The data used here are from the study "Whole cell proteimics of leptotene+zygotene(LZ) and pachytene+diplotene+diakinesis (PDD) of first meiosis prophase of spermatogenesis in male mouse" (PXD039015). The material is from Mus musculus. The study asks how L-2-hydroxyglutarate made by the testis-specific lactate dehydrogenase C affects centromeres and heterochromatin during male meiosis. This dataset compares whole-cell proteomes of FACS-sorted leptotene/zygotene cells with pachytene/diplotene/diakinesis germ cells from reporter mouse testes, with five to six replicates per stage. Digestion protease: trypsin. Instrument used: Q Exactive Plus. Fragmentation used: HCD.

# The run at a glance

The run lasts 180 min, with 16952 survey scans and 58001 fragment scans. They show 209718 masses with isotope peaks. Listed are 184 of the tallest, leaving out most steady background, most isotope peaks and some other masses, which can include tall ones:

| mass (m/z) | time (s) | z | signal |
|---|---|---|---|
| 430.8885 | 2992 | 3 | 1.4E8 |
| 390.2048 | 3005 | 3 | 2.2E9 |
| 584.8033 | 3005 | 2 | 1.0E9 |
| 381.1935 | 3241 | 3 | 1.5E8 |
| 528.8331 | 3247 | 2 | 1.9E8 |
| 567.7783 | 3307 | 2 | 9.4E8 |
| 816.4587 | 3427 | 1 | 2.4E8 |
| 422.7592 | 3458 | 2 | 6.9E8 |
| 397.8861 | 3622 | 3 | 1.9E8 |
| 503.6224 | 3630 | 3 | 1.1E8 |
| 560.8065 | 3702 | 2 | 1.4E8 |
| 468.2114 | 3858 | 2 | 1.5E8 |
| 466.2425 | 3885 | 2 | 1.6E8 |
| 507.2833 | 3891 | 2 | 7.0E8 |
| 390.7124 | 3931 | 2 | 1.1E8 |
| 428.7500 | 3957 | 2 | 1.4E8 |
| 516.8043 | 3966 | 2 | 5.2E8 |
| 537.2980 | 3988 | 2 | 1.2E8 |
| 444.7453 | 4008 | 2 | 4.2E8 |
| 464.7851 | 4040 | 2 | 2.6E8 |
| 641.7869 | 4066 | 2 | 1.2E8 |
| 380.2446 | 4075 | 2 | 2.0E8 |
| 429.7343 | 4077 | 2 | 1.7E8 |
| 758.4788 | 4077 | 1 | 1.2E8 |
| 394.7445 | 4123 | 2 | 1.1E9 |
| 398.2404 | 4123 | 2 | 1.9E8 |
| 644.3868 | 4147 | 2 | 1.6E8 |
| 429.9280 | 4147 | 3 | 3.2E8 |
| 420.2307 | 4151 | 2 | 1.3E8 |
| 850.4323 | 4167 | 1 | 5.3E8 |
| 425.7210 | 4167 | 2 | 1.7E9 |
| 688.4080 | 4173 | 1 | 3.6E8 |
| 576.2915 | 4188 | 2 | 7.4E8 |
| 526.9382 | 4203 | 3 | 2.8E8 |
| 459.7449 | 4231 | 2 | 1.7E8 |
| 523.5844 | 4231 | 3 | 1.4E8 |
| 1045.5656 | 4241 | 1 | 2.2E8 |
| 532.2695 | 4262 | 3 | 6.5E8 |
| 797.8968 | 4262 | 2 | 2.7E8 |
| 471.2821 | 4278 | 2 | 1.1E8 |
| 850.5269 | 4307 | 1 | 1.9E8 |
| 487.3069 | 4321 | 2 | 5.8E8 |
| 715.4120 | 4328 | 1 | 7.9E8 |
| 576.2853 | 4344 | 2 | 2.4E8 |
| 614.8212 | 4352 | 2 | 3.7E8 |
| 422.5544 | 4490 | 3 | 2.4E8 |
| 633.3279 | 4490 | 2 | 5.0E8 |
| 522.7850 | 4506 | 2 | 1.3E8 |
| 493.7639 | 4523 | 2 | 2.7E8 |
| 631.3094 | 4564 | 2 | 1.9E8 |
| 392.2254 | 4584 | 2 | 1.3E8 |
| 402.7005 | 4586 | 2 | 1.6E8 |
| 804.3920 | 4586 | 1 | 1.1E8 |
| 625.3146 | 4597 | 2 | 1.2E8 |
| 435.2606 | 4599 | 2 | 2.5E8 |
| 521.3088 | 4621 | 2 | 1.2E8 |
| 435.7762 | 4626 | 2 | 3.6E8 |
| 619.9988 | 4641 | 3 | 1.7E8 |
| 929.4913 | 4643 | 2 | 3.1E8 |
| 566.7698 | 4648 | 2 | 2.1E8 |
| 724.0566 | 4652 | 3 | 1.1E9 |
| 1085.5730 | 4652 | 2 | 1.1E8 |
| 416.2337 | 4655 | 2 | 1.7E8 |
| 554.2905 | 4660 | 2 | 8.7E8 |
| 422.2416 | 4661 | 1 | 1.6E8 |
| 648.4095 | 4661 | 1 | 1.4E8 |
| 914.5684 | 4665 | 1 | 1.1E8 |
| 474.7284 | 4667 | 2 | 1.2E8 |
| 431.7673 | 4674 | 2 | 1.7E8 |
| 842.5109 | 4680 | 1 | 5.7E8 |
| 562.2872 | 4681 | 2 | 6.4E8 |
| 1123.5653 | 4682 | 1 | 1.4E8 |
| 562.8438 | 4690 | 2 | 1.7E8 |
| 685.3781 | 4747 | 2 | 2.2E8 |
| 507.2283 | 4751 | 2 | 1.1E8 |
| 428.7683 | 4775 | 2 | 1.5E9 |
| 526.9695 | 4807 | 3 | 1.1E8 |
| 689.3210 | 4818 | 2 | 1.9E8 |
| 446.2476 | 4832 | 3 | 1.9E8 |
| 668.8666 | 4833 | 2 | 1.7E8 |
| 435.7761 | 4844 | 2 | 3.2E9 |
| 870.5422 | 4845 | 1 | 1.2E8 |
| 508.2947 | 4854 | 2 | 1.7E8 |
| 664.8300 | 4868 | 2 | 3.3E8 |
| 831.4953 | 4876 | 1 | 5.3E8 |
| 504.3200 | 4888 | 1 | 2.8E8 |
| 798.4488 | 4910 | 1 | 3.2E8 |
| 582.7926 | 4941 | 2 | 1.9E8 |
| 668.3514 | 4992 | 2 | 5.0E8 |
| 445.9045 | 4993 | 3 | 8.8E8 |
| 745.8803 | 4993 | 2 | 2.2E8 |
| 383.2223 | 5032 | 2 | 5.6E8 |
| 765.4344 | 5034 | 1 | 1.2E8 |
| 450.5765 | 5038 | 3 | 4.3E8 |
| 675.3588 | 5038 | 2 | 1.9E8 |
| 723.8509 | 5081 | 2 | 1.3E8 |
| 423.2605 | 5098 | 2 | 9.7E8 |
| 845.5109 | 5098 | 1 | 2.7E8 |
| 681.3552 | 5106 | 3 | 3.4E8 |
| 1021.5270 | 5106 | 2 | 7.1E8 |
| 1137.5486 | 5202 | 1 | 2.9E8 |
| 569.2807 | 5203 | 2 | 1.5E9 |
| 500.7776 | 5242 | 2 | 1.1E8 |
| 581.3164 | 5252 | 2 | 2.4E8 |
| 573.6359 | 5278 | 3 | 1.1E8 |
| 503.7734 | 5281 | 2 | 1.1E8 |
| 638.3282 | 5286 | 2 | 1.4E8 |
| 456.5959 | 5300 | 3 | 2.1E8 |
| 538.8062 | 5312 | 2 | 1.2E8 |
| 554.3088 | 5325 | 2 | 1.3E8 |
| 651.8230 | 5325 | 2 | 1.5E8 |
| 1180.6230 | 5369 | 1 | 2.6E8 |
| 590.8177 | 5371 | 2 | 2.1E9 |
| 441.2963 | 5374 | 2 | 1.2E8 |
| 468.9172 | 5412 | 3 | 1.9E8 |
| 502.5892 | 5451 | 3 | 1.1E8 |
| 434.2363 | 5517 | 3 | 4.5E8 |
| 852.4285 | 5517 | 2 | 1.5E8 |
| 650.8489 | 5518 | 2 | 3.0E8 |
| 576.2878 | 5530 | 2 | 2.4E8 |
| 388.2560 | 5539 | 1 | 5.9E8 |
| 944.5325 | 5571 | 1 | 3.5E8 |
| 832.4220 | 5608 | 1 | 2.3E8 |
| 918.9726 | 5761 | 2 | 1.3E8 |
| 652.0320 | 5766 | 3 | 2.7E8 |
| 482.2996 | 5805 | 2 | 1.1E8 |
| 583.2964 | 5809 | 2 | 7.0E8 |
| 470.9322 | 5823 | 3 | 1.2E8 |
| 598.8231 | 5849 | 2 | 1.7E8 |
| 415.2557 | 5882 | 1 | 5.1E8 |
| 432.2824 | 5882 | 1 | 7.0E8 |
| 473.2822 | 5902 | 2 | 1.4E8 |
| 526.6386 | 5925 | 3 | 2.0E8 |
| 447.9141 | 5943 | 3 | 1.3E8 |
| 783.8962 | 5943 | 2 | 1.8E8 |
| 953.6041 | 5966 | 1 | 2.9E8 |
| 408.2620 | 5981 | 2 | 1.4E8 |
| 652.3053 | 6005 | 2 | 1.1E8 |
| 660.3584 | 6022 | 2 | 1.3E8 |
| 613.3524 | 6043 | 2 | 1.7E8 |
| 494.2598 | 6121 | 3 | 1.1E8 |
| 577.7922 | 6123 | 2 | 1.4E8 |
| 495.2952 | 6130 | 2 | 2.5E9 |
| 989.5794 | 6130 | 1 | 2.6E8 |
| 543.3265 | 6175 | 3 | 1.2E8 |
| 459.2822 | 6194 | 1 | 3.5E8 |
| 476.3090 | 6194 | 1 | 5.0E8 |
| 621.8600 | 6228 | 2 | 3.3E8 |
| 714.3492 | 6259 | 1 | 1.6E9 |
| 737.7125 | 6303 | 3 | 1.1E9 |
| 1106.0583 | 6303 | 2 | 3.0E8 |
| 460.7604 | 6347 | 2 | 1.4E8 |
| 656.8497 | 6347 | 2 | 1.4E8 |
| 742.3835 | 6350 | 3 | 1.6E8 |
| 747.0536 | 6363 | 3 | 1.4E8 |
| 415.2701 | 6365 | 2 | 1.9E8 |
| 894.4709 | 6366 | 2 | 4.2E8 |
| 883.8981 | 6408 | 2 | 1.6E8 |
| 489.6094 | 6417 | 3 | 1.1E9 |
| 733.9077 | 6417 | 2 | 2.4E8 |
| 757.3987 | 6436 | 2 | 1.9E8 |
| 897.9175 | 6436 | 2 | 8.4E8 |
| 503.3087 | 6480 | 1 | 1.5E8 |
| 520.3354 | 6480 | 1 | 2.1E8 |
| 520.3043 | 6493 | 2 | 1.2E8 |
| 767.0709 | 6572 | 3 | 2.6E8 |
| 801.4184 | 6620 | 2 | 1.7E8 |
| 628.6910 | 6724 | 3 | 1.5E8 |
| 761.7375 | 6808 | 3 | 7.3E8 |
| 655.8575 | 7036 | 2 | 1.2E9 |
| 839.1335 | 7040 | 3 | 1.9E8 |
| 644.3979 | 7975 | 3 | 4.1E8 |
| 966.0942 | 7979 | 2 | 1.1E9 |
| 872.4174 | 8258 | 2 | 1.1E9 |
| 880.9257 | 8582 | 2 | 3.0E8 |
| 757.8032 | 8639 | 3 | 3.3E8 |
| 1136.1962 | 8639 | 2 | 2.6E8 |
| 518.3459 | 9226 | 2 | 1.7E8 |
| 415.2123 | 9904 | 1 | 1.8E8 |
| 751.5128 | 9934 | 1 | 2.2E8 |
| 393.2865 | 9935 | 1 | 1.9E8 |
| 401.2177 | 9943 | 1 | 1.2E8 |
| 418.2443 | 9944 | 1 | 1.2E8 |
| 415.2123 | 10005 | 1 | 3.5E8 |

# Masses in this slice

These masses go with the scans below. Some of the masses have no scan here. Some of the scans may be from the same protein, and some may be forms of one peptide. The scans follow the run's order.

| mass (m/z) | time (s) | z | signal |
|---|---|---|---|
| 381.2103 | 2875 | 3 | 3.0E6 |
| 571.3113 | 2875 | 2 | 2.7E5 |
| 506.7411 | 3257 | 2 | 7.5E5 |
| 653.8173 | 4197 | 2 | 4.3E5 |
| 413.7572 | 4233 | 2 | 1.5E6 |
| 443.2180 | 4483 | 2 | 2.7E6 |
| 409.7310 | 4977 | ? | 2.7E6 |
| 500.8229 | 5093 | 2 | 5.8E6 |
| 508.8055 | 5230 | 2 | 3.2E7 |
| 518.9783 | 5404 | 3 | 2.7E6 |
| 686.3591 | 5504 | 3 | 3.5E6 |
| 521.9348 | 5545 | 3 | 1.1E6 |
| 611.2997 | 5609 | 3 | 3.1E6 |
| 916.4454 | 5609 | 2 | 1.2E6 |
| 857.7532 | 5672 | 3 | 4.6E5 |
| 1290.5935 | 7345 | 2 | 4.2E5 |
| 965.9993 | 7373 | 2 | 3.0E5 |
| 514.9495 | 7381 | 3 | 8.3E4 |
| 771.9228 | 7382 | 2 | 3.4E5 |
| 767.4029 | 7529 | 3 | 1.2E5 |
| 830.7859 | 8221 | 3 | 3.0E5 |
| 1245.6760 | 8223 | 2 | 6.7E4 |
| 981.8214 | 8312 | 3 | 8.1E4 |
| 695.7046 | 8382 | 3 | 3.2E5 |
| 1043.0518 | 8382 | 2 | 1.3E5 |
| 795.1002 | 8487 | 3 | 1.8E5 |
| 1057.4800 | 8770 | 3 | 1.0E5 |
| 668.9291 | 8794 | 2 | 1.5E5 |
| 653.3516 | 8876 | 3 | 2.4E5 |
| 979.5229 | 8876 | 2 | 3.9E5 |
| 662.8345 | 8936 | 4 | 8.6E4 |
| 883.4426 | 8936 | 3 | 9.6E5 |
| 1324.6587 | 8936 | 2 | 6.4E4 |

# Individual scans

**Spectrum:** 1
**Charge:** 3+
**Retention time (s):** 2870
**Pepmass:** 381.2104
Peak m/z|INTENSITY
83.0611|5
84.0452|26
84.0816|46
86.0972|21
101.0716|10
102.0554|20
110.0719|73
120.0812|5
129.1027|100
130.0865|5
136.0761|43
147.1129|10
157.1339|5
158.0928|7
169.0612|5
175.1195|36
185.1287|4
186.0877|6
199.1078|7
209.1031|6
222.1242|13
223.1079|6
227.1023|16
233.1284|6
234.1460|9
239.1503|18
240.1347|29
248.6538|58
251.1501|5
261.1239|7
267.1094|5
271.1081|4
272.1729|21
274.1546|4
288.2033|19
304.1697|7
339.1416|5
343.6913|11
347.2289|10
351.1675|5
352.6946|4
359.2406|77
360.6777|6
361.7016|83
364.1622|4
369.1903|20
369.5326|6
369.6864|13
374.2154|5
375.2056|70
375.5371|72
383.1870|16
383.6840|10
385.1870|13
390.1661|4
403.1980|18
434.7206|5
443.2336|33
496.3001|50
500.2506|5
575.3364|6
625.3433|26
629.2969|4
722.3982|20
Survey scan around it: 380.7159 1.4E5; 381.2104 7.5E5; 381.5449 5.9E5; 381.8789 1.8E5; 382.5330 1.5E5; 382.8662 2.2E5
Hits: {"QKYPEHAIR": "99%"}
From: DNA replication licensing factor MCM5 (Mcm5, P49718)
Labelled peaks:
  84.0452 imm E-H2O
  84.0816 imm K-NH3
  86.0972 imm L/I
  101.0716 a1
  102.0554 imm E
  110.0719 imm H
  136.0761 imm Y
  157.1339 int AI-CO
  158.0928 y1-NH3
  175.1195 y1
  185.1287 int AI
  199.1078 int PE-CO
  209.1031 int HA
  227.1023 int PE
  233.1284 int YP-CO
  239.1503 b2-H2O
  240.1347 b2-NH3
  248.6538 y4²⁺
  261.1239 int YP
  267.1094 int EH
  288.2033 y2
  304.1697 y5-H2O²⁺
  352.6946 y6-H2O²⁺
  359.2406 y3
  361.7016 y6²⁺
  364.1622 int PEH
  375.2056 parent-H2O³⁺
  375.5371 parent-NH3³⁺
  383.1870 b6-H2O²⁺
  383.6840 b6-NH3²⁺
  390.1661 int YPE
  403.1980 b3-NH3
  434.7206 y7-NH3²⁺
  443.2336 y7²⁺
  496.3001 y4
  500.2506 b4-NH3
  625.3433 y5
  629.2969 b5-NH3
  722.3982 y6

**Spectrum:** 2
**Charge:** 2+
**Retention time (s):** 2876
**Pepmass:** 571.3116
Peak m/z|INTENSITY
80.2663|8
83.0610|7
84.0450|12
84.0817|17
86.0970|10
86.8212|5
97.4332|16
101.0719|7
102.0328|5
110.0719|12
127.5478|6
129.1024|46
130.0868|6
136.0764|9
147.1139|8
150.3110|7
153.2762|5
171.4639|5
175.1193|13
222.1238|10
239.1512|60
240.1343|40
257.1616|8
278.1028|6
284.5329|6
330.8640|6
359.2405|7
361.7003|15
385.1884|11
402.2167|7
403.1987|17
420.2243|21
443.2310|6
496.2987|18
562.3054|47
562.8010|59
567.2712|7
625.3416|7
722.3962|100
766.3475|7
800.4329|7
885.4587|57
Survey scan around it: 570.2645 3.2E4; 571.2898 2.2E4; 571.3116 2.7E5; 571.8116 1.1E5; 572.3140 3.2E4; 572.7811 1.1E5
The same neutral mass as scan 1, at another charge and at about the same time. The peaks in common include scan 1's y1, y3, y4, y5, y6, y6²⁺ and y7²⁺.
Hits: {"QKYPEHAIR": "99%"}
From: DNA replication licensing factor MCM5 (Mcm5, P49718)
Labelled peaks:
  84.0450 imm E-H2O
  84.0817 imm K-NH3
  86.0970 imm L/I
  101.0719 a1
  110.0719 imm H
  136.0764 imm Y
  175.1193 y1
  239.1512 b2-H2O
  240.1343 b2-NH3
  257.1616 b2
  359.2405 y3
  361.7003 y6²⁺
  402.2167 b3-H2O
  403.1987 b3-NH3
  420.2243 b3
  443.2310 y7²⁺
  496.2987 y4
  562.3054 parent-H2O²⁺
  562.8010 parent-NH3²⁺
  625.3416 y5
  722.3962 y6
  766.3475 b6-NH3
  885.4587 y7

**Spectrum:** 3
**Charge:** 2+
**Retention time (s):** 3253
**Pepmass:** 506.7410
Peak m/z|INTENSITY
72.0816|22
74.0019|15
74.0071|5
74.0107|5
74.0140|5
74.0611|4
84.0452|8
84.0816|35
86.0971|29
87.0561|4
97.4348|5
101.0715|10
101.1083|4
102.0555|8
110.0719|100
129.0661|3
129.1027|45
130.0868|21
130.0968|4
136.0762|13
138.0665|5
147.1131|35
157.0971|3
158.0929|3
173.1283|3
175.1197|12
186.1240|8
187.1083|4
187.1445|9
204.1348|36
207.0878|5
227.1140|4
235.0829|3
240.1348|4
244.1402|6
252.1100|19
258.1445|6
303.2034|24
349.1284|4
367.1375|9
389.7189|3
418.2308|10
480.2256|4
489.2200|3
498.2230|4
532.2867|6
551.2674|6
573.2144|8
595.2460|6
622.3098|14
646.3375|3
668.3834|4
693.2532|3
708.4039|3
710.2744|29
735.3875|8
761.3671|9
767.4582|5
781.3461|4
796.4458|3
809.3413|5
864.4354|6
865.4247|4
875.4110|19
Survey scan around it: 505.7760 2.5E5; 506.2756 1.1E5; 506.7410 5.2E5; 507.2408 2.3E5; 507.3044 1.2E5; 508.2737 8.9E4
Hits: {"HNDLDDVGK": "99%"}
From: Alanine--tRNA ligase, cytoplasmic (Aars1, Q8BGQ7)
Labelled peaks:
  72.0816 imm V
  84.0816 imm K-NH3
  86.0971 imm L/I
  87.0561 imm N
  101.1083 imm K
  110.0719 imm H
  129.1027 y1-H2O
  130.0868 y1-NH3
  147.1131 y1
  157.0971 int VG
  186.1240 y2-H2O
  187.1083 y2-NH3
  204.1348 y2
  235.0829 b2-NH3
  252.1100 b2
  303.2034 y3
  349.1284 b3-H2O
  367.1375 b3
  418.2308 y4
  480.2256 b4
  498.2230 parent-NH3²⁺
  595.2460 b5
  646.3375 y6
  693.2532 b6-NH3
  710.2744 b6
  761.3671 y7
  781.3461 a7
  809.3413 b7
  875.4110 y8

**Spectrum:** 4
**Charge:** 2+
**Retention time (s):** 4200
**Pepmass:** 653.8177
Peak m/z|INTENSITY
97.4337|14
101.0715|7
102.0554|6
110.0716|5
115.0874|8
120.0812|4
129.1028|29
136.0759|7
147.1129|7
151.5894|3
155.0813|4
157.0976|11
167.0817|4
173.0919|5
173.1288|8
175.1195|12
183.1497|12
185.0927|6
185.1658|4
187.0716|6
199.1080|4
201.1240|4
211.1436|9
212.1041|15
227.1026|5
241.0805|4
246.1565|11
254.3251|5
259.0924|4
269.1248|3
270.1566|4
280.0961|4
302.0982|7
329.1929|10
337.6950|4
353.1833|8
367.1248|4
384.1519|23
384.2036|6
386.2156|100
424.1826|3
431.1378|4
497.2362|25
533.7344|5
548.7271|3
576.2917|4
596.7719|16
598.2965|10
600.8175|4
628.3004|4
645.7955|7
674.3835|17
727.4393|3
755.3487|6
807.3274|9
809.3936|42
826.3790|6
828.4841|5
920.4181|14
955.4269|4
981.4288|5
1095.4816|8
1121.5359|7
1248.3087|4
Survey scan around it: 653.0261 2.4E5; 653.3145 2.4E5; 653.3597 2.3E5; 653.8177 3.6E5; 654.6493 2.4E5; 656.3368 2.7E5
Hits: {"LPNGDPNPDPGGR picked at isotope +1": "99%"}
From: TSC22 domain family protein 4 (Tsc22d4, Q9EQN3)
Labelled peaks:
  155.0813 int PG
  175.1195 y1
  183.1497 a2
  211.1436 b2
  212.1041 int PN
  269.1248 int PNG
  384.1519 int PNGD
  386.2156 y4
  424.1826 int DPNP
  497.2362 b5
  596.7719 y12²⁺
  598.2965 y6
  809.3936 y8
  920.4181 b9
  1095.4816 y11

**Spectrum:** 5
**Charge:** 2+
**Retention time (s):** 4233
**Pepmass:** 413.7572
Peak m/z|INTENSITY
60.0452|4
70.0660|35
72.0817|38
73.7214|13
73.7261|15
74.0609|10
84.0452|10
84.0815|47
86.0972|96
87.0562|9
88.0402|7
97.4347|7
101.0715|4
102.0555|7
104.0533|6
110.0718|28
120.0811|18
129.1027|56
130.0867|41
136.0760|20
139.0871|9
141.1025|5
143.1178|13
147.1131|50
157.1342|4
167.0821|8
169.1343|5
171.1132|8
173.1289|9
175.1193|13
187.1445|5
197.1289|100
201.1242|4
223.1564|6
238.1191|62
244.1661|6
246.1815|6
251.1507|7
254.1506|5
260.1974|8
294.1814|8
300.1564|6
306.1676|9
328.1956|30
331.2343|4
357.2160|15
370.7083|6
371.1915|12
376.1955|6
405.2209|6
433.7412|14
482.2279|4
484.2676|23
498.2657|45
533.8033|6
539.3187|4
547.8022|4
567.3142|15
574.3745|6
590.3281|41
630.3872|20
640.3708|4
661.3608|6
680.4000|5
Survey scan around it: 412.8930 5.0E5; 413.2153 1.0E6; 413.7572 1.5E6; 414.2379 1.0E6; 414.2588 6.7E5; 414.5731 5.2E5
Hits: {"VPEQLLK": "55%"}
From: Signal-induced proliferation-associated 1-like protein 2 (Sipa1l2, Q80TE4), if the peptide is right
Labelled peaks:
  70.0660 imm P
  72.0817 imm V
  84.0452 imm E-H2O
  84.0815 imm K-NH3
  86.0972 imm L/I
  101.0715 imm Q
  102.0555 imm E
  129.1027 y1-H2O
  130.0867 y1-NH3
  147.1131 y1
  169.1343 a2
  197.1289 b2
  260.1974 y2
  371.1915 int EQL
  539.3187 a5
  567.3142 b5
  630.3872 y5
  680.4000 b6

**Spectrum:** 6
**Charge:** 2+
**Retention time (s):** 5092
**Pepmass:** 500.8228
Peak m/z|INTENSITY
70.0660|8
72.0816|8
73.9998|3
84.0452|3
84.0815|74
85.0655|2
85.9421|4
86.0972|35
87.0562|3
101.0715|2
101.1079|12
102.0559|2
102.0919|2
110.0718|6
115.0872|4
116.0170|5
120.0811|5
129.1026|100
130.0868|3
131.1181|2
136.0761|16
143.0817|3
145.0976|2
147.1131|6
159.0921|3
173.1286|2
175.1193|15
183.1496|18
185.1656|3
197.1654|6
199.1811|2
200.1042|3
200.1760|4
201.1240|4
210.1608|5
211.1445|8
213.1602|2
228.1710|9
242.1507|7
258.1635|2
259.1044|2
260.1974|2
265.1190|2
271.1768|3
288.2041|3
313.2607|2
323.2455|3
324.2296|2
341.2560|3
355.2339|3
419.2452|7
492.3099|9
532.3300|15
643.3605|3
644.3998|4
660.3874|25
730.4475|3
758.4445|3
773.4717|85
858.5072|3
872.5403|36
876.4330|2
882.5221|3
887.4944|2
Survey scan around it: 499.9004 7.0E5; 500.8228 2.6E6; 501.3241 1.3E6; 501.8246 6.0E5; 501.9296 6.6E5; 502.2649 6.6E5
Hits: {"KVLQLMLR": "99%"}
From: DNA replication licensing factor MCM5 (Mcm5, P49718)
Labelled peaks:
  72.0816 imm V
  84.0452 imm Q-NH3
  84.0815 imm K-NH3
  86.0972 imm L/I
  101.0715 imm Q
  101.1079 a1
  175.1193 y1
  185.1656 int VL-CO
  200.1760 a2
  210.1608 b2-H2O
  211.1445 b2-NH3
  213.1602 int VL
  228.1710 b2
  242.1507 int LQ
  271.1768 y2-NH3
  288.2041 y2
  313.2607 a3
  323.2455 b3-H2O
  324.2296 b3-NH3
  341.2560 b3
  355.2339 int LQL
  419.2452 y3
  492.3099 parent-NH3²⁺
  532.3300 y4
  643.3605 y5-NH3
  660.3874 y5
  773.4717 y6
  872.5403 y7

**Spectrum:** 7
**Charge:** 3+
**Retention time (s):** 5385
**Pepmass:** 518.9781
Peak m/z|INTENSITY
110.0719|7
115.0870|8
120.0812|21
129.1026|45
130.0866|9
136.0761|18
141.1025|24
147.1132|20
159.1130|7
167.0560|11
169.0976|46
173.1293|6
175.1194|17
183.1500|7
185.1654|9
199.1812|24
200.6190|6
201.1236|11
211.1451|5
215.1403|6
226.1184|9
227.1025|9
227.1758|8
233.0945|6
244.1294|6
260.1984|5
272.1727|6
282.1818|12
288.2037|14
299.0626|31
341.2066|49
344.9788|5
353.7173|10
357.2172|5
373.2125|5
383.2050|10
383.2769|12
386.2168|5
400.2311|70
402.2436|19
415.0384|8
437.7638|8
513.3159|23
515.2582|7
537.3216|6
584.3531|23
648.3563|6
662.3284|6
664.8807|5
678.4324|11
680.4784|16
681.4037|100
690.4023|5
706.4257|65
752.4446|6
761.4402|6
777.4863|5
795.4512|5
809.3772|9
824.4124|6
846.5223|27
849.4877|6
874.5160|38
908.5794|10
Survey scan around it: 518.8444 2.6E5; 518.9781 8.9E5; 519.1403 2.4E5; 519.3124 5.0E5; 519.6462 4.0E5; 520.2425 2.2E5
Hits: {"LLRPPEPAPALPGAR": "99%"}
From: Threonylcarbamoyl-AMP synthase (Yrdc, Q3U5F4)
Labelled peaks:
  141.1025 int PA-CO
  169.0976 int PA
  175.1194 y1
  183.1500 int LP-CO
  199.1812 a2
  200.6190 y4²⁺
  211.1451 int LP
  226.1184 int PGA
  227.1025 int PE
  227.1758 b2
  282.1818 int PAL
  341.2066 y7²⁺
  353.7173 b6²⁺
  383.2050 y4-NH3
  383.2769 b3
  400.2311 y4
  402.2436 b7²⁺
  437.7638 b8²⁺
  513.3159 y5
  584.3531 y6
  664.8807 y13²⁺
  678.4324 a6
  681.4037 y7
  706.4257 b6
  752.4446 y8
  846.5223 a8
  874.5160 b8

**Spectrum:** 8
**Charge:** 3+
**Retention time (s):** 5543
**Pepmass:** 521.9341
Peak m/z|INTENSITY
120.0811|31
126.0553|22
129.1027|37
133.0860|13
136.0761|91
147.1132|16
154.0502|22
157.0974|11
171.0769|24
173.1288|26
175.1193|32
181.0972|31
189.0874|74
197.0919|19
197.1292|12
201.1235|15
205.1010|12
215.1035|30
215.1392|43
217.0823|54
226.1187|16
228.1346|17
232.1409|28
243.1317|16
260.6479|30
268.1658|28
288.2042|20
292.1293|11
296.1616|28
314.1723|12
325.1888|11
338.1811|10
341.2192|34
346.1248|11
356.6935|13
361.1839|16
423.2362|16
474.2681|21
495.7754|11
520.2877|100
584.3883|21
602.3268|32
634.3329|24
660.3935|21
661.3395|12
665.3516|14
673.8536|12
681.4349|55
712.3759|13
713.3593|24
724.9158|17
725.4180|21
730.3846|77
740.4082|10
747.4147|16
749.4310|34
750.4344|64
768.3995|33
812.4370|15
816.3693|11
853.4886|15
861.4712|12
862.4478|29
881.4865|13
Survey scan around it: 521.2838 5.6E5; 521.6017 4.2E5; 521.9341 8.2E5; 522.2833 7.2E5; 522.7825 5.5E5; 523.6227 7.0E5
Hits: {"SEELNKDLNPFTR picked at isotope +1": "99%"}
From: Threonylcarbamoyl-AMP synthase (Yrdc, Q3U5F4)
Labelled peaks:
  120.0811 imm F
  175.1193 y1
  189.0874 a2
  217.0823 b2
  260.6479 y4²⁺
  325.1888 int LNP
  346.1248 b3
  423.2362 y3
  495.7754 y8²⁺
  520.2877 y4
  634.3329 y5
  665.3516 y11-NH3²⁺
  673.8536 y11²⁺
  730.3846 y6-NH3
  747.4147 y6
  816.3693 b7
  862.4478 y7

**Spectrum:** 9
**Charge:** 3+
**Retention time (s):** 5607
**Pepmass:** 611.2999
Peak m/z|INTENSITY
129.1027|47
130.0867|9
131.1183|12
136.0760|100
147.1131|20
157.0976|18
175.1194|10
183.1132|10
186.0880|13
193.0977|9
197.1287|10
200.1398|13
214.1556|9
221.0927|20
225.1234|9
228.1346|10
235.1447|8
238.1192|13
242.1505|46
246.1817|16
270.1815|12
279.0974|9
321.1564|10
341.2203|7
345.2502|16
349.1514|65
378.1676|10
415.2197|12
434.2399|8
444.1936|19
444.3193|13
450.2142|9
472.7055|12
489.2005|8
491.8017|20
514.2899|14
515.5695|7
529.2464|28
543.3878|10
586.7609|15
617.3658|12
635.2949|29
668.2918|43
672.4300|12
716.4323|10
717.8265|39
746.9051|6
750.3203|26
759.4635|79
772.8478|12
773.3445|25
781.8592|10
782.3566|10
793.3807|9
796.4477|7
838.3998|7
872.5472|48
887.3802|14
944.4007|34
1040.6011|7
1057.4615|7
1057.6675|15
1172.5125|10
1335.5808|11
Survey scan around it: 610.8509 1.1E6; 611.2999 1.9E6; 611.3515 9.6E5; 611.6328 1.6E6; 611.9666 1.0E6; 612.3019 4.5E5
Hits: {"GVIQVYDLGHDGQGMSR": "99%"}
From: Nuclear pore complex protein Nup155 (Nup155, Q99P88)
Labelled peaks:
  129.1027 a2
  136.0760 imm Y
  157.0976 b2
  175.1194 y1
  186.0880 int GQ
  200.1398 int QV-CO
  214.1556 int IQ-CO
  228.1346 int QV
  242.1505 int IQ
  270.1815 b3
  279.0974 int YD
  341.2203 int VIQ
  378.1676 int VYD
  444.1936 y8²⁺
  450.2142 y4
  472.7055 y9²⁺
  529.2464 y10²⁺
  586.7609 y11²⁺
  635.2949 y6
  668.2918 y12²⁺
  717.8265 y13²⁺
  750.3203 y7
  772.8478 y14-H2O²⁺
  773.3445 y14-NH3²⁺
  781.8592 y14²⁺
  782.3566 y14²⁺ M+1
  838.3998 y15²⁺
  887.3802 y8
  944.4007 y9
  1172.5125 y11
  1335.5808 y12

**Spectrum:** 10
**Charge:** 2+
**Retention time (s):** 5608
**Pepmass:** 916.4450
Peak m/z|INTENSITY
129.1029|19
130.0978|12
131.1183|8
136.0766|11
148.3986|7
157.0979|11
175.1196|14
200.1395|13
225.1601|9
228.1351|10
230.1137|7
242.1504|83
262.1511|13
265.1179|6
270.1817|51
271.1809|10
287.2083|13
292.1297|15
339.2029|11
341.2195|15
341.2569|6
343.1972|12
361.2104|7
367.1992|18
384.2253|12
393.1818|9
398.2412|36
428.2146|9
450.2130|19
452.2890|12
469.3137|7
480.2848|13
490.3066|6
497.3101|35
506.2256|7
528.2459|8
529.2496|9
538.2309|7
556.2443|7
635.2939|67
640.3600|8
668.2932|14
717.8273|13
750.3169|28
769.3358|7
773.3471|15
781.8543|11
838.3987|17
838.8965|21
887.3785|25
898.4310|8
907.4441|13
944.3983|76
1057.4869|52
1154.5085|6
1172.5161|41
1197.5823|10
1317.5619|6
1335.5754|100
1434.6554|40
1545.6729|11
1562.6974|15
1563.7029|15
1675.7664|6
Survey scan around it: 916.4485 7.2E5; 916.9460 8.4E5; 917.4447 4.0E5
The same neutral mass as scan 9, at another charge and at about the same time. Recurring here: that scan's y9, y10²⁺, y11, y12, y12²⁺, y13²⁺, y14²⁺ and y15²⁺.
Hits: {"GVIQVYDLGHDGQGMSR": "99%"}
From: Nuclear pore complex protein Nup155 (Nup155, Q99P88)
Labelled peaks:
  129.1029 a2
  136.0766 imm Y
  157.0979 b2
  175.1196 y1
  200.1395 int QV-CO
  228.1351 int QV
  242.1504 int IQ
  262.1511 y2
  270.1817 b3
  341.2195 int VIQ
  398.2412 b4
  450.2130 y4
  469.3137 a5
  480.2848 b5-NH3
  497.3101 b5
  506.2256 int QVYD
  529.2496 y10²⁺
  635.2939 y6
  668.2932 y12²⁺
  717.8273 y13²⁺
  750.3169 y7
  773.3471 y14-NH3²⁺
  781.8543 y14²⁺
  838.3987 y15²⁺
  838.8965 y15²⁺ M+1
  887.3785 y8
  907.4441 parent-H2O²⁺
  944.3983 y9
  1057.4869 y10
  1154.5085 y11-H2O
  1172.5161 y11
  1197.5823 b11
  1317.5619 y12-H2O
  1335.5754 y12
  1434.6554 y13
  1545.6729 y14-NH3
  1562.6974 y14
  1563.7029 y14 M+1

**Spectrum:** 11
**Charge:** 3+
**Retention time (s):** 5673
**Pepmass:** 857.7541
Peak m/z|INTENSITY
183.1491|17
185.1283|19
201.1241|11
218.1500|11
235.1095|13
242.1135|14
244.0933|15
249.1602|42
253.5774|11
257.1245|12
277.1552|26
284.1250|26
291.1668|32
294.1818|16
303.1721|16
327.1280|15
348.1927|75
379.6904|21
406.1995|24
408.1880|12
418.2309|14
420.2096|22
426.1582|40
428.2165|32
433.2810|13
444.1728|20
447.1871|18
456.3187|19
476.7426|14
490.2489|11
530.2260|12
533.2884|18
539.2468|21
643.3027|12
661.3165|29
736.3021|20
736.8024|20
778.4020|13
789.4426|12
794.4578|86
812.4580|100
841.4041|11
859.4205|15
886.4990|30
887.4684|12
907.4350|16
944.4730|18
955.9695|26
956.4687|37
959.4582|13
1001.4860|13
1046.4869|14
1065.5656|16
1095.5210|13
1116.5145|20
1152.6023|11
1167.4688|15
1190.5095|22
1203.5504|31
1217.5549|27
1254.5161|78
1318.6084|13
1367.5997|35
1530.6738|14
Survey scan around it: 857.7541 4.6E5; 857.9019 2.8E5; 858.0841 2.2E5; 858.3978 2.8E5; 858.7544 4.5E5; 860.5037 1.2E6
Hits: {"IPGEYTPPPLSTTGNSTSMNHLEK": "90%"}
From: RNA-binding protein 44 (Rbm44, Q3V089)
Labelled peaks:
  183.1491 a2
  643.3027 b6-H2O
  661.3165 b6
  841.4041 y7-NH3
  907.4350 y17²⁺
  955.9695 y18²⁺
  956.4687 y18²⁺ M+1
  959.4582 y8
  1046.4869 y9
  1065.5656 b10
  1152.6023 b11
  1217.5549 y11
  1318.6084 y12

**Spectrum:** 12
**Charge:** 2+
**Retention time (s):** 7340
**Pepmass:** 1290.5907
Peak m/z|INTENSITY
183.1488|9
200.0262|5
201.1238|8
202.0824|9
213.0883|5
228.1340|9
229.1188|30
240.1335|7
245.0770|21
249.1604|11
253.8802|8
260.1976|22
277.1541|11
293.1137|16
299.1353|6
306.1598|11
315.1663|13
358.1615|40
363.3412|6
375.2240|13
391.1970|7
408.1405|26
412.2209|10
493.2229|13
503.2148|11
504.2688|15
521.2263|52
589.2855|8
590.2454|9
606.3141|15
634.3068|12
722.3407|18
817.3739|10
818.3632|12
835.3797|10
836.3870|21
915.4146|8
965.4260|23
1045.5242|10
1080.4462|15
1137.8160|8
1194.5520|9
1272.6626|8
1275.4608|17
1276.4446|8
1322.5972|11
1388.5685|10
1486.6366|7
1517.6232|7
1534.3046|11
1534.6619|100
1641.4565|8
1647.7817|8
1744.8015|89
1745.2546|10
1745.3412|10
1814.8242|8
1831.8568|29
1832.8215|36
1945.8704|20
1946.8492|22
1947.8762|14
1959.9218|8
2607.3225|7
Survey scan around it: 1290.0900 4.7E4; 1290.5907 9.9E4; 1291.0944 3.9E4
Hits: {"LDEYLNSPLPDEIDENSMEDIK picked at isotope +1": "90%"}
From: Chloride intracellular channel protein 4 (Clic4, Q9QYB1)
Labelled peaks:
  201.1238 a2
  202.0824 int NS
  213.0883 int PD
  228.1340 int LN
  229.1188 b2
  245.0770 int DE
  249.1604 int YL-CO
  260.1976 y2
  277.1541 int YL
  293.1137 int EY
  299.1353 int NSP
  315.1663 int LNS
  358.1615 b3
  375.2240 y3
  391.1970 int YLN
  408.1405 int DEY
  412.2209 int LNSP
  503.2148 b4-H2O
  504.2688 y4
  521.2263 b4
  606.3141 a5
  634.3068 b5
  722.3407 y6
  817.3739 b7-H2O
  818.3632 b7-NH3
  835.3797 b7
  836.3870 y7
  915.4146 b8-NH3
  965.4260 y8
  1045.5242 b9
  1080.4462 y9
  1517.6232 y13-NH3
  1534.6619 y13
  1744.8015 y15
  1814.8242 y16-NH3
  1945.8704 y17

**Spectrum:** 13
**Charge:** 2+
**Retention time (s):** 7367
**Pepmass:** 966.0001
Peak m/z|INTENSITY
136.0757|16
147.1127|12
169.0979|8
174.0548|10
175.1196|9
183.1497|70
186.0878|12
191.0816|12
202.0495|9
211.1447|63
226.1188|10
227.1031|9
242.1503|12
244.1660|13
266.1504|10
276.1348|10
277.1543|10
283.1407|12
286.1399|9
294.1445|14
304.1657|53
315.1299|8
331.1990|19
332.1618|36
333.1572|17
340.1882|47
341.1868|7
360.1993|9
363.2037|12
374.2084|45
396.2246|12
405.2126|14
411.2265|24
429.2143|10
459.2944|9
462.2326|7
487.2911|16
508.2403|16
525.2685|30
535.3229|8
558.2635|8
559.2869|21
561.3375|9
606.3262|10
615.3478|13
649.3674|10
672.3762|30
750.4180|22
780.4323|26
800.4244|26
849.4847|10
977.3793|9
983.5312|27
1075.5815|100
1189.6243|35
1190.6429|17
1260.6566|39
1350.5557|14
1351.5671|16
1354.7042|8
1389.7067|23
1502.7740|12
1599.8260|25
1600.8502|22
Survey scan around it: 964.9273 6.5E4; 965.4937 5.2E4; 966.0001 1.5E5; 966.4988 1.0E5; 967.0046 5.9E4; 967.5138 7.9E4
Hits: {"W(diox)LPLEANPEVTNQFLK": "90%"}
From: Ubiquitin carboxyl-terminal hydrolase isozyme L3 (Uchl3, Q9JKB1) (or a close relative)
Labelled peaks:
  147.1127 y1
  191.0816 a1
  283.1407 int ANP
  304.1657 a2
  315.1299 int EAN
  332.1618 b2
  340.1882 int PLE
  411.2265 int PLEA
  429.2143 b3
  525.2685 int PLEAN
  535.3229 y4
  649.3674 y5
  750.4180 y6
  800.4244 y14²⁺
  849.4847 y7
  1075.5815 y9
  1189.6243 y10
  1260.6566 y11
  1389.7067 y12
  1502.7740 y13
  1599.8260 y14

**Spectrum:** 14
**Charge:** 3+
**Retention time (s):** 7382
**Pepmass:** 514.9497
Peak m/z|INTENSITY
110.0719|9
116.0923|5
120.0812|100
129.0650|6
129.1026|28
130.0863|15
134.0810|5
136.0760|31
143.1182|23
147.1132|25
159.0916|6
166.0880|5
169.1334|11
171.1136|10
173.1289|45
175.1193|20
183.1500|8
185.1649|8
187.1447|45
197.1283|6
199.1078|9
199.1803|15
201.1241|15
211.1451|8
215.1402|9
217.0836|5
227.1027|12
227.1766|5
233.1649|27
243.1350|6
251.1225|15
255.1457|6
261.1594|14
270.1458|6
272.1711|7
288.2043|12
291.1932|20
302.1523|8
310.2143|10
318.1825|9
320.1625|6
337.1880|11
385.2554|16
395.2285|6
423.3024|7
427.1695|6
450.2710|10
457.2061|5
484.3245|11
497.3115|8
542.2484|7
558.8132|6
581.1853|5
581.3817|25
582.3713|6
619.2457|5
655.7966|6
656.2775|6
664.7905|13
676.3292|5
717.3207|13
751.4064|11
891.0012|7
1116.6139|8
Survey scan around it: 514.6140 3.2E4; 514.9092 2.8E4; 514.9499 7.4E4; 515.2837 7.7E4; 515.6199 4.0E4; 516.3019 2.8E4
Hits: {"SLPEPGFFSPVIPR": "99%"}
From: RNA-binding protein 44 (Rbm44, Q3V089)
Labelled peaks:
  120.0812 imm F
  173.1289 a2
  175.1193 y1
  201.1241 b2
  255.1457 y2-NH3
  272.1711 y2
  291.1932 y5²⁺
  302.1523 int PGF
  310.2143 int PVI
  385.2554 y3
  484.3245 y4
  558.8132 y10²⁺
  581.3817 y5
  1116.6139 y10

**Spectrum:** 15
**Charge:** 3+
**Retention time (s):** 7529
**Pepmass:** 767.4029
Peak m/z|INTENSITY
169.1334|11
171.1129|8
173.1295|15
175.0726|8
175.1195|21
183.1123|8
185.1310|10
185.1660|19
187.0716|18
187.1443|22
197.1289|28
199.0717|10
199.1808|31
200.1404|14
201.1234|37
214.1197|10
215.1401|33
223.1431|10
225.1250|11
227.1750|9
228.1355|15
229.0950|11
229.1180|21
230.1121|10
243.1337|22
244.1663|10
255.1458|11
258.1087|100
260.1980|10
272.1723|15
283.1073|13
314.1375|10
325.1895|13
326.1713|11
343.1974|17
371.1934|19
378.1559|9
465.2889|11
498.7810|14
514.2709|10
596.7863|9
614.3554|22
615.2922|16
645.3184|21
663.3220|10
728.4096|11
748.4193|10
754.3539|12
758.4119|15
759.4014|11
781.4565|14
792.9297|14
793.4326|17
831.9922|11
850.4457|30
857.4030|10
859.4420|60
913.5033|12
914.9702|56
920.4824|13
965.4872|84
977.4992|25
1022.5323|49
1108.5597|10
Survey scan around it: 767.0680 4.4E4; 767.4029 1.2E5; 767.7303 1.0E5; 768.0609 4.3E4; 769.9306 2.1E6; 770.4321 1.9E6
Hits: unassigned

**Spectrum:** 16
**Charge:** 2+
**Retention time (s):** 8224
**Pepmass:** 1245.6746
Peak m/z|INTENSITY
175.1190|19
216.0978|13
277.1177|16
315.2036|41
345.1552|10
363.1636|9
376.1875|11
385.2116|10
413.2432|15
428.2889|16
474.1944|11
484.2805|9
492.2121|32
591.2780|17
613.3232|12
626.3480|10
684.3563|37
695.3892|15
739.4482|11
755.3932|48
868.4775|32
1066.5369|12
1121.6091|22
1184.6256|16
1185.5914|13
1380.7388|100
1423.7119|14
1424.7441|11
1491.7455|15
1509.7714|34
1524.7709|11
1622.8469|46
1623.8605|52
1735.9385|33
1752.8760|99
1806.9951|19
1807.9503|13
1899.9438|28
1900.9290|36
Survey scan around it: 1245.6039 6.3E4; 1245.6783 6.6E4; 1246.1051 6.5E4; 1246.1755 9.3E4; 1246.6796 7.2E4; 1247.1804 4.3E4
Hits: {"EVLAEAAAILEPVGLQEEAELPAK": "90%"}
From: Outer kinetochore KNL1 complex subunit ZWINT (Zwint, Q9CQU5)
Labelled peaks:
  315.2036 y3
  385.2116 int LAEA
  413.2432 b4
  428.2889 y4
  613.3232 b6
  684.3563 b7
  755.3932 b8
  868.4775 b9
  1184.6256 y11
  1380.7388 y13
  1491.7455 y14-H2O
  1509.7714 y14
  1622.8469 y15
  1623.8605 y15 M+1
  1735.9385 y16
  1806.9951 y17

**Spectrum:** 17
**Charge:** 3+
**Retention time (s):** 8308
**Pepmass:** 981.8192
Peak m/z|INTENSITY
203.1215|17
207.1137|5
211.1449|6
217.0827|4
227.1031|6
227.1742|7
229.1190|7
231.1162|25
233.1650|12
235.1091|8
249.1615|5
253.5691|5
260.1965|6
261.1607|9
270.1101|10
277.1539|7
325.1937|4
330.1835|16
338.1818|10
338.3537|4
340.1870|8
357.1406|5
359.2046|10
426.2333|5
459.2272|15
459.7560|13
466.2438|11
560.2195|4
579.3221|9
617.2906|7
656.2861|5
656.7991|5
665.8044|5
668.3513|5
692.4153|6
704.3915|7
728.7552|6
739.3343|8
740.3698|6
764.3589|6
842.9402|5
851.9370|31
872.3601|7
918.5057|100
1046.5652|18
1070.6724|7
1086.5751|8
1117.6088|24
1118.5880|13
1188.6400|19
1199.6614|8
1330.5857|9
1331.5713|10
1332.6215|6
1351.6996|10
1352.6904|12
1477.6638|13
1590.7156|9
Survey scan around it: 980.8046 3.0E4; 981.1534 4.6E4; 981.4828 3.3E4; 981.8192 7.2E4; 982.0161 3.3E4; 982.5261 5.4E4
Hits: {"MVVEPSLQDDSEFLYAAQPELLQYR picked at isotope +2": "99%"}
From: Neuroblastoma amplified sequence (Nbas, E9Q411)
Labelled peaks:
  203.1215 a2
  207.1137 int YA-CO
  217.0827 int SE
  227.1031 int EP
  227.1742 int LL
  229.1190 int VE
  231.1162 b2
  233.1650 int FL-CO
  235.1091 int YA
  249.1615 int LY-CO
  261.1607 int FL
  277.1539 int LY
  330.1835 b3
  338.1818 y2
  340.1870 int PEL
  426.2333 int PSLQ
  459.2272 b4
  459.7560 y7²⁺
  466.2438 y3
  579.3221 y4
  656.2861 int PSLQDD
  692.4153 y5
  918.5057 y7
  1046.5652 y8
  1117.6088 y9
  1188.6400 y10
  1330.5857 b12
  1351.6996 y11
  1477.6638 b13

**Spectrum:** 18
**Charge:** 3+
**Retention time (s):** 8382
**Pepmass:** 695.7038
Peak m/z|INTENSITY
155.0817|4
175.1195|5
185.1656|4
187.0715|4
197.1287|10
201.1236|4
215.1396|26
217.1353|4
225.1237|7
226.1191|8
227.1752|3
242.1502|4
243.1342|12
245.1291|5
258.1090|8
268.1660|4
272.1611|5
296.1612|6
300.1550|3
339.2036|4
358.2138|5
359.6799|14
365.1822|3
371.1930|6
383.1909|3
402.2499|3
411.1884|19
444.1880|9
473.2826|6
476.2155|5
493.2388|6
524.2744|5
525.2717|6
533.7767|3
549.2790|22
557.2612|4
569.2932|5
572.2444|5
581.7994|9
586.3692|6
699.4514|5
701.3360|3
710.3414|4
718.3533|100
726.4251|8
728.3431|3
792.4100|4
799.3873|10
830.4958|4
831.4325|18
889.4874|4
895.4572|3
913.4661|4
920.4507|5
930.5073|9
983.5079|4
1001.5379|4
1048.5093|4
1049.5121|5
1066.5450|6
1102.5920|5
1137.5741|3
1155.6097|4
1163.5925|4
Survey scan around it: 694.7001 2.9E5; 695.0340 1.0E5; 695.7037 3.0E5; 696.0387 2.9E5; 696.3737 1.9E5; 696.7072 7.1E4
Hits: {"EIADLGEALATAVIPQW(diox)QK": "85%"}
From: Alanine--tRNA ligase, cytoplasmic (Aars1, Q8BGQ7)
Labelled peaks:
  187.0715 int AD
  215.1396 a2
  225.1237 b2-H2O
  226.1191 int PQ
  243.1342 b2
  258.1090 int GEA
  272.1611 int TAV
  296.1612 b3-H2O
  300.1550 int IAD
  339.2036 int IPQ
  359.6799 y5²⁺
  371.1930 int LGEA
  411.1884 b4-H2O
  444.1880 int PQW(diox)
  476.2155 y3-NH3
  493.2388 y3
  524.2744 b5-H2O
  572.2444 int PQW(diox)Q
  701.3360 y5-NH3
  710.3414 b7-H2O
  718.3533 y5
  728.3431 b7
  799.3873 b8
  831.4325 y6
  913.4661 y7-NH3
  930.5073 y7
  983.5079 b10
  1001.5379 y8
  1066.5450 b11-H2O
  1102.5920 y9
  1137.5741 b12-H2O
  1155.6097 b12

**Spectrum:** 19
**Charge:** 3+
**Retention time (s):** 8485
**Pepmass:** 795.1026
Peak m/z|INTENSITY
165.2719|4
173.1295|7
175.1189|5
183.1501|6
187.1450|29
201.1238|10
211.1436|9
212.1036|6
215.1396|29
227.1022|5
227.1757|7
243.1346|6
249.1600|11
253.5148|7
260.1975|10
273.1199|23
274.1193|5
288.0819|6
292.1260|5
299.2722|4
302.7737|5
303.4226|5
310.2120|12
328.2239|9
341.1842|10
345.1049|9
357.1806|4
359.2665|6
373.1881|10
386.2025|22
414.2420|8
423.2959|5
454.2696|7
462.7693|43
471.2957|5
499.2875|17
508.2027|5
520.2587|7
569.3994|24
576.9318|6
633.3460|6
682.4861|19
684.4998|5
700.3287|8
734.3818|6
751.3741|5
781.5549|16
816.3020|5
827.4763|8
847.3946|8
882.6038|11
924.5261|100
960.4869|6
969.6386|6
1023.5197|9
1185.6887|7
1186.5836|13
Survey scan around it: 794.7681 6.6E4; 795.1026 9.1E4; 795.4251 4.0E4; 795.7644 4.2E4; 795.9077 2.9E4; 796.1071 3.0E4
Hits: {"SGQLLPETPFQFIPPNTLNLR picked at isotope +1": "90%"}
From: RNA-binding protein 44 (Rbm44, Q3V089)
Labelled peaks:
  175.1189 y1
  273.1199 b3
  373.1881 int PFQ
  386.2025 b4
  414.2420 y7²⁺
  462.7693 y8²⁺
  471.2957 a5
  499.2875 b5
  520.2587 int PFQF
  700.3287 int PETPFQ
  827.4763 y7
  924.5261 y8

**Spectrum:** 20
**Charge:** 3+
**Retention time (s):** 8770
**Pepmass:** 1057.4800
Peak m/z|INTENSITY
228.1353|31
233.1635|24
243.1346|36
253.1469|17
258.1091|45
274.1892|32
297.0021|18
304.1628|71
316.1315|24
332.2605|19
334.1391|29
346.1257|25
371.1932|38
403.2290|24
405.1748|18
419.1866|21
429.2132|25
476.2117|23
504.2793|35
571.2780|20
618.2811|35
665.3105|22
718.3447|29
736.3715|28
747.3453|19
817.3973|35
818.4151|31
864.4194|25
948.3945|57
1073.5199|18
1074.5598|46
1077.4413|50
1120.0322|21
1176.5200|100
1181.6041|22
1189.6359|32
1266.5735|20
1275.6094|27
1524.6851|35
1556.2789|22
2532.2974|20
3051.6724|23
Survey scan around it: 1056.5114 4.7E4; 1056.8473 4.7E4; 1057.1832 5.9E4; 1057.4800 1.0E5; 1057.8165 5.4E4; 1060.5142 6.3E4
Hits: {"QELSTSYQELSEELEQVVENSEQADER picked at isotope +1": "40%", "QELSTSYQELSEELEQ(deam)VVENSEQADER": "35%", "QELSTSYQ(deam)ELSEELEQVVENSEQADER": "15%"}
Either deamidation, or the instrument picked a heavier isotope.
From: Proton-activated chloride channel (Pacc1, Q9D771)
Labelled peaks, taking the likeliest candidate:
  258.1091 b2
  304.1628 y2
  346.1257 int SEE
  371.1932 b3
  419.1866 y3
  618.2811 y5
  948.3945 y8
  1077.4413 y9
  1176.5200 y10
  1266.5735 b11
  1524.6851 b13

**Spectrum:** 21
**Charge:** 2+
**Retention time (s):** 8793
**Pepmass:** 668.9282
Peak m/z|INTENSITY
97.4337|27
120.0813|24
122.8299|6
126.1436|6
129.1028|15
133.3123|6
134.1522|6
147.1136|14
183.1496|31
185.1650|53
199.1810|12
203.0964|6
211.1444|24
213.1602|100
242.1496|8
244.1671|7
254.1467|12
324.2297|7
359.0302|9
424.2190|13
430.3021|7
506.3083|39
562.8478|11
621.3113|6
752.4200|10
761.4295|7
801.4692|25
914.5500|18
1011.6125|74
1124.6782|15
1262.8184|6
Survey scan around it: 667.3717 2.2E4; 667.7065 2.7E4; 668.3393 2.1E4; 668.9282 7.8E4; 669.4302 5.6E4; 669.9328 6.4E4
Hits: {"VLLPLLEELGIK": "99%"}
From: Protein disulfide-isomerase-like protein of the testis (Pdilt, Q9DAN1)
Labelled peaks:
  129.1028 y1-H2O
  147.1136 y1
  183.1496 int LP-CO
  185.1650 a2
  211.1444 int LP
  213.1602 b2
  324.2297 int LLP
  430.3021 y4
  506.3083 y9²⁺
  562.8478 y10²⁺
  801.4692 y7
  914.5500 y8
  1011.6125 y9
  1124.6782 y10

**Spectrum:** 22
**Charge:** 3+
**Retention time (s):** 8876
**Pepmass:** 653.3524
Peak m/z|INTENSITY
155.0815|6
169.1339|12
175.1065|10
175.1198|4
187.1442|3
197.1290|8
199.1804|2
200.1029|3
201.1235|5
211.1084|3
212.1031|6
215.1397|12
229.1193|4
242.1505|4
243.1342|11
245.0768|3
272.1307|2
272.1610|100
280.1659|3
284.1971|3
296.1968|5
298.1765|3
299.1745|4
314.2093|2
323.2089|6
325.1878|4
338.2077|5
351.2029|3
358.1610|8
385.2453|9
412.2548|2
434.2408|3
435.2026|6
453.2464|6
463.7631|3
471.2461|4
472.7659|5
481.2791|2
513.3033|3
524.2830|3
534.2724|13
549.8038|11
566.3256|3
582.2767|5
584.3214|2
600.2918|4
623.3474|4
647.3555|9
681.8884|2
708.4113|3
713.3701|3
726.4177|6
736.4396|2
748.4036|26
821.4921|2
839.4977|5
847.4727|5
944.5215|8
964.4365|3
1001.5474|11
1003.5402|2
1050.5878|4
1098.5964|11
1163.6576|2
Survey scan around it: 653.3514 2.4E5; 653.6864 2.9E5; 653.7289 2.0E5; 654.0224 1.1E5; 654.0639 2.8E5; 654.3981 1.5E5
Hits: {"ELLEDLFPGPVTLVMER": "99%"}
From: Threonylcarbamoyl-AMP synthase (Yrdc, Q3U5F4)
Labelled peaks:
  175.1198 y1
  215.1397 a2
  243.1342 b2
  280.1659 int PVT-H2O
  296.1968 int VTL-H2O
  298.1765 int PVT
  314.2093 int VTL
  338.2077 b3-H2O
  351.2029 int PGPV
  358.1610 int LED
  435.2026 y3
  463.7631 y8-H2O²⁺
  471.2461 int LLED
  472.7659 y8²⁺
  534.2724 y4
  549.8038 y10²⁺
  582.2767 b5-H2O
  600.2918 b5
  647.3555 y5
  713.3701 b6
  748.4036 y6
  847.4727 y7
  944.5215 y8
  1001.5474 y9
  1098.5964 y10

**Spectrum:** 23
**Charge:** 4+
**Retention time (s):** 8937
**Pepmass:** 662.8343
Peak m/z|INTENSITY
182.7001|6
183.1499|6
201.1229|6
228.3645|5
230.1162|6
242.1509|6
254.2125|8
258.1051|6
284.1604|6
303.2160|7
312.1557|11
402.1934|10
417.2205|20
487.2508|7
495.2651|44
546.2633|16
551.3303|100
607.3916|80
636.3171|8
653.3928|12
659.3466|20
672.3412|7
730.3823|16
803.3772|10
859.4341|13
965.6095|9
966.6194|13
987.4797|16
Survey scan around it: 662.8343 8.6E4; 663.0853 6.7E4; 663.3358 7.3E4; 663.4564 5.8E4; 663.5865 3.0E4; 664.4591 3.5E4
Hits: {"PSVLGSMMVASTSAAASLQEALENAGR": "90%"}
From: Nuclear pore complex protein Nup155 (Nup155, Q99P88)
Labelled peaks:
  284.1604 b3
  417.2205 y4
  546.2633 y5
  659.3466 y6
  672.3412 b7
  730.3823 y7
  803.3772 b8
  859.4341 y8
  987.4797 y9

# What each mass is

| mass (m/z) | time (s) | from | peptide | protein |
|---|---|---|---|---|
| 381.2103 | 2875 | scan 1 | QKYPEHAIR | Mcm5 |
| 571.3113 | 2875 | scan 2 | QKYPEHAIR | Mcm5 |
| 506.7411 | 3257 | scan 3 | HNDLDDVGK | Aars1 |
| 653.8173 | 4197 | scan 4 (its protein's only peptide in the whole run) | LPNGDPNPDPGGR picked at isotope +1 | Tsc22d4 (rests on one peptide) |
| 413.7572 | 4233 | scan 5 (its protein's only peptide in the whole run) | VPEQLLK (uncertain) | Sipa1l2, if the peptide is right (rests on one peptide) |
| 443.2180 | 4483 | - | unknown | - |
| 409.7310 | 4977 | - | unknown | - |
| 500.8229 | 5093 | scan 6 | KVLQLMLR | Mcm5 |
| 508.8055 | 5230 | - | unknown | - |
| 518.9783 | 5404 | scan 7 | LLRPPEPAPALPGAR | Yrdc |
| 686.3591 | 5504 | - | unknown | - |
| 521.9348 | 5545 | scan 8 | SEELNKDLNPFTR picked at isotope +1 | Yrdc |
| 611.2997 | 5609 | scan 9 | GVIQVYDLGHDGQGMSR | Nup155 |
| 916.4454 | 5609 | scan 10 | GVIQVYDLGHDGQGMSR | Nup155 |
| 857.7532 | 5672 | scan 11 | IPGEYTPPPLSTTGNSTSMNHLEK | Rbm44 |
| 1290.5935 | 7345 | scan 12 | LDEYLNSPLPDEIDENSMEDIK picked at isotope +1 | Clic4 |
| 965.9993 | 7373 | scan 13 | W(diox)LPLEANPEVTNQFLK | Uchl3 (or a close relative) |
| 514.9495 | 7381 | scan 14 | SLPEPGFFSPVIPR | Rbm44 |
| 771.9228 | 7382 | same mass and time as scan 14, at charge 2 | SLPEPGFFSPVIPR | Rbm44 |
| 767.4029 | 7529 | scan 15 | unknown | - |
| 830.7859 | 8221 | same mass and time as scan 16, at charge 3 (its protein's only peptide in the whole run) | EVLAEAAAILEPVGLQEEAELPAK | Zwint (rests on one peptide) |
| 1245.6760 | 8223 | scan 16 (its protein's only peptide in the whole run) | EVLAEAAAILEPVGLQEEAELPAK | Zwint (rests on one peptide) |
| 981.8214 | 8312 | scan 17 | MVVEPSLQDDSEFLYAAQPELLQYR picked at isotope +2 | Nbas |
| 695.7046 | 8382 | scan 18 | EIADLGEALATAVIPQW(diox)QK | Aars1 |
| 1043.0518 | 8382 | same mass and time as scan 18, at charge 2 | EIADLGEALATAVIPQW(diox)QK | Aars1 |
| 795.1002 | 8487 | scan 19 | SGQLLPETPFQFIPPNTLNLR picked at isotope +1 | Rbm44 |
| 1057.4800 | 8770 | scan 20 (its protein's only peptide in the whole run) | QELSTSYQELSEELEQVVENSEQADER picked at isotope +1 (uncertain) | Pacc1 (rests on one peptide) |
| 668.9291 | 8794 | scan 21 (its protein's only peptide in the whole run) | VLLPLLEELGIK | Pdilt (rests on one peptide) |
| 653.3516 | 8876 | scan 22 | ELLEDLFPGPVTLVMER | Yrdc |
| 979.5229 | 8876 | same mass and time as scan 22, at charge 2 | ELLEDLFPGPVTLVMER | Yrdc |
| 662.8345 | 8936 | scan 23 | PSVLGSMMVASTSAAASLQEALENAGR | Nup155 |
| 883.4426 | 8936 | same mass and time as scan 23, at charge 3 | PSVLGSMMVASTSAAASLQEALENAGR | Nup155 |
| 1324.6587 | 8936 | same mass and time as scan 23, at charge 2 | PSVLGSMMVASTSAAASLQEALENAGR | Nup155 |

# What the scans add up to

- Scans 1, 2 and 6: 2 peptides of DNA replication licensing factor MCM5 (Mcm5, P49718). These scans cover residues 701-717 of its 734 residues.
- Scans 3 and 18: 2 peptides of Alanine--tRNA ligase, cytoplasmic (Aars1, Q8BGQ7). These scans cover residues 82-90 and 794-812 of its 968 residues.
- Scans 7, 8 and 22: 3 peptides of Threonylcarbamoyl-AMP synthase (Yrdc, Q3U5F4). These scans cover residues 33-47 and 140-169 of its 280 residues.
- Scans 9, 10 and 23: 2 peptides of Nuclear pore complex protein Nup155 (Nup155, Q99P88). These scans cover residues 2-28 and 298-314 of its 1391 residues.
- Scans 11, 14 and 19: 3 peptides of RNA-binding protein 44 (Rbm44, Q3V089). These scans cover residues 377-390, 865-888 and 935-955 of its 1013 residues.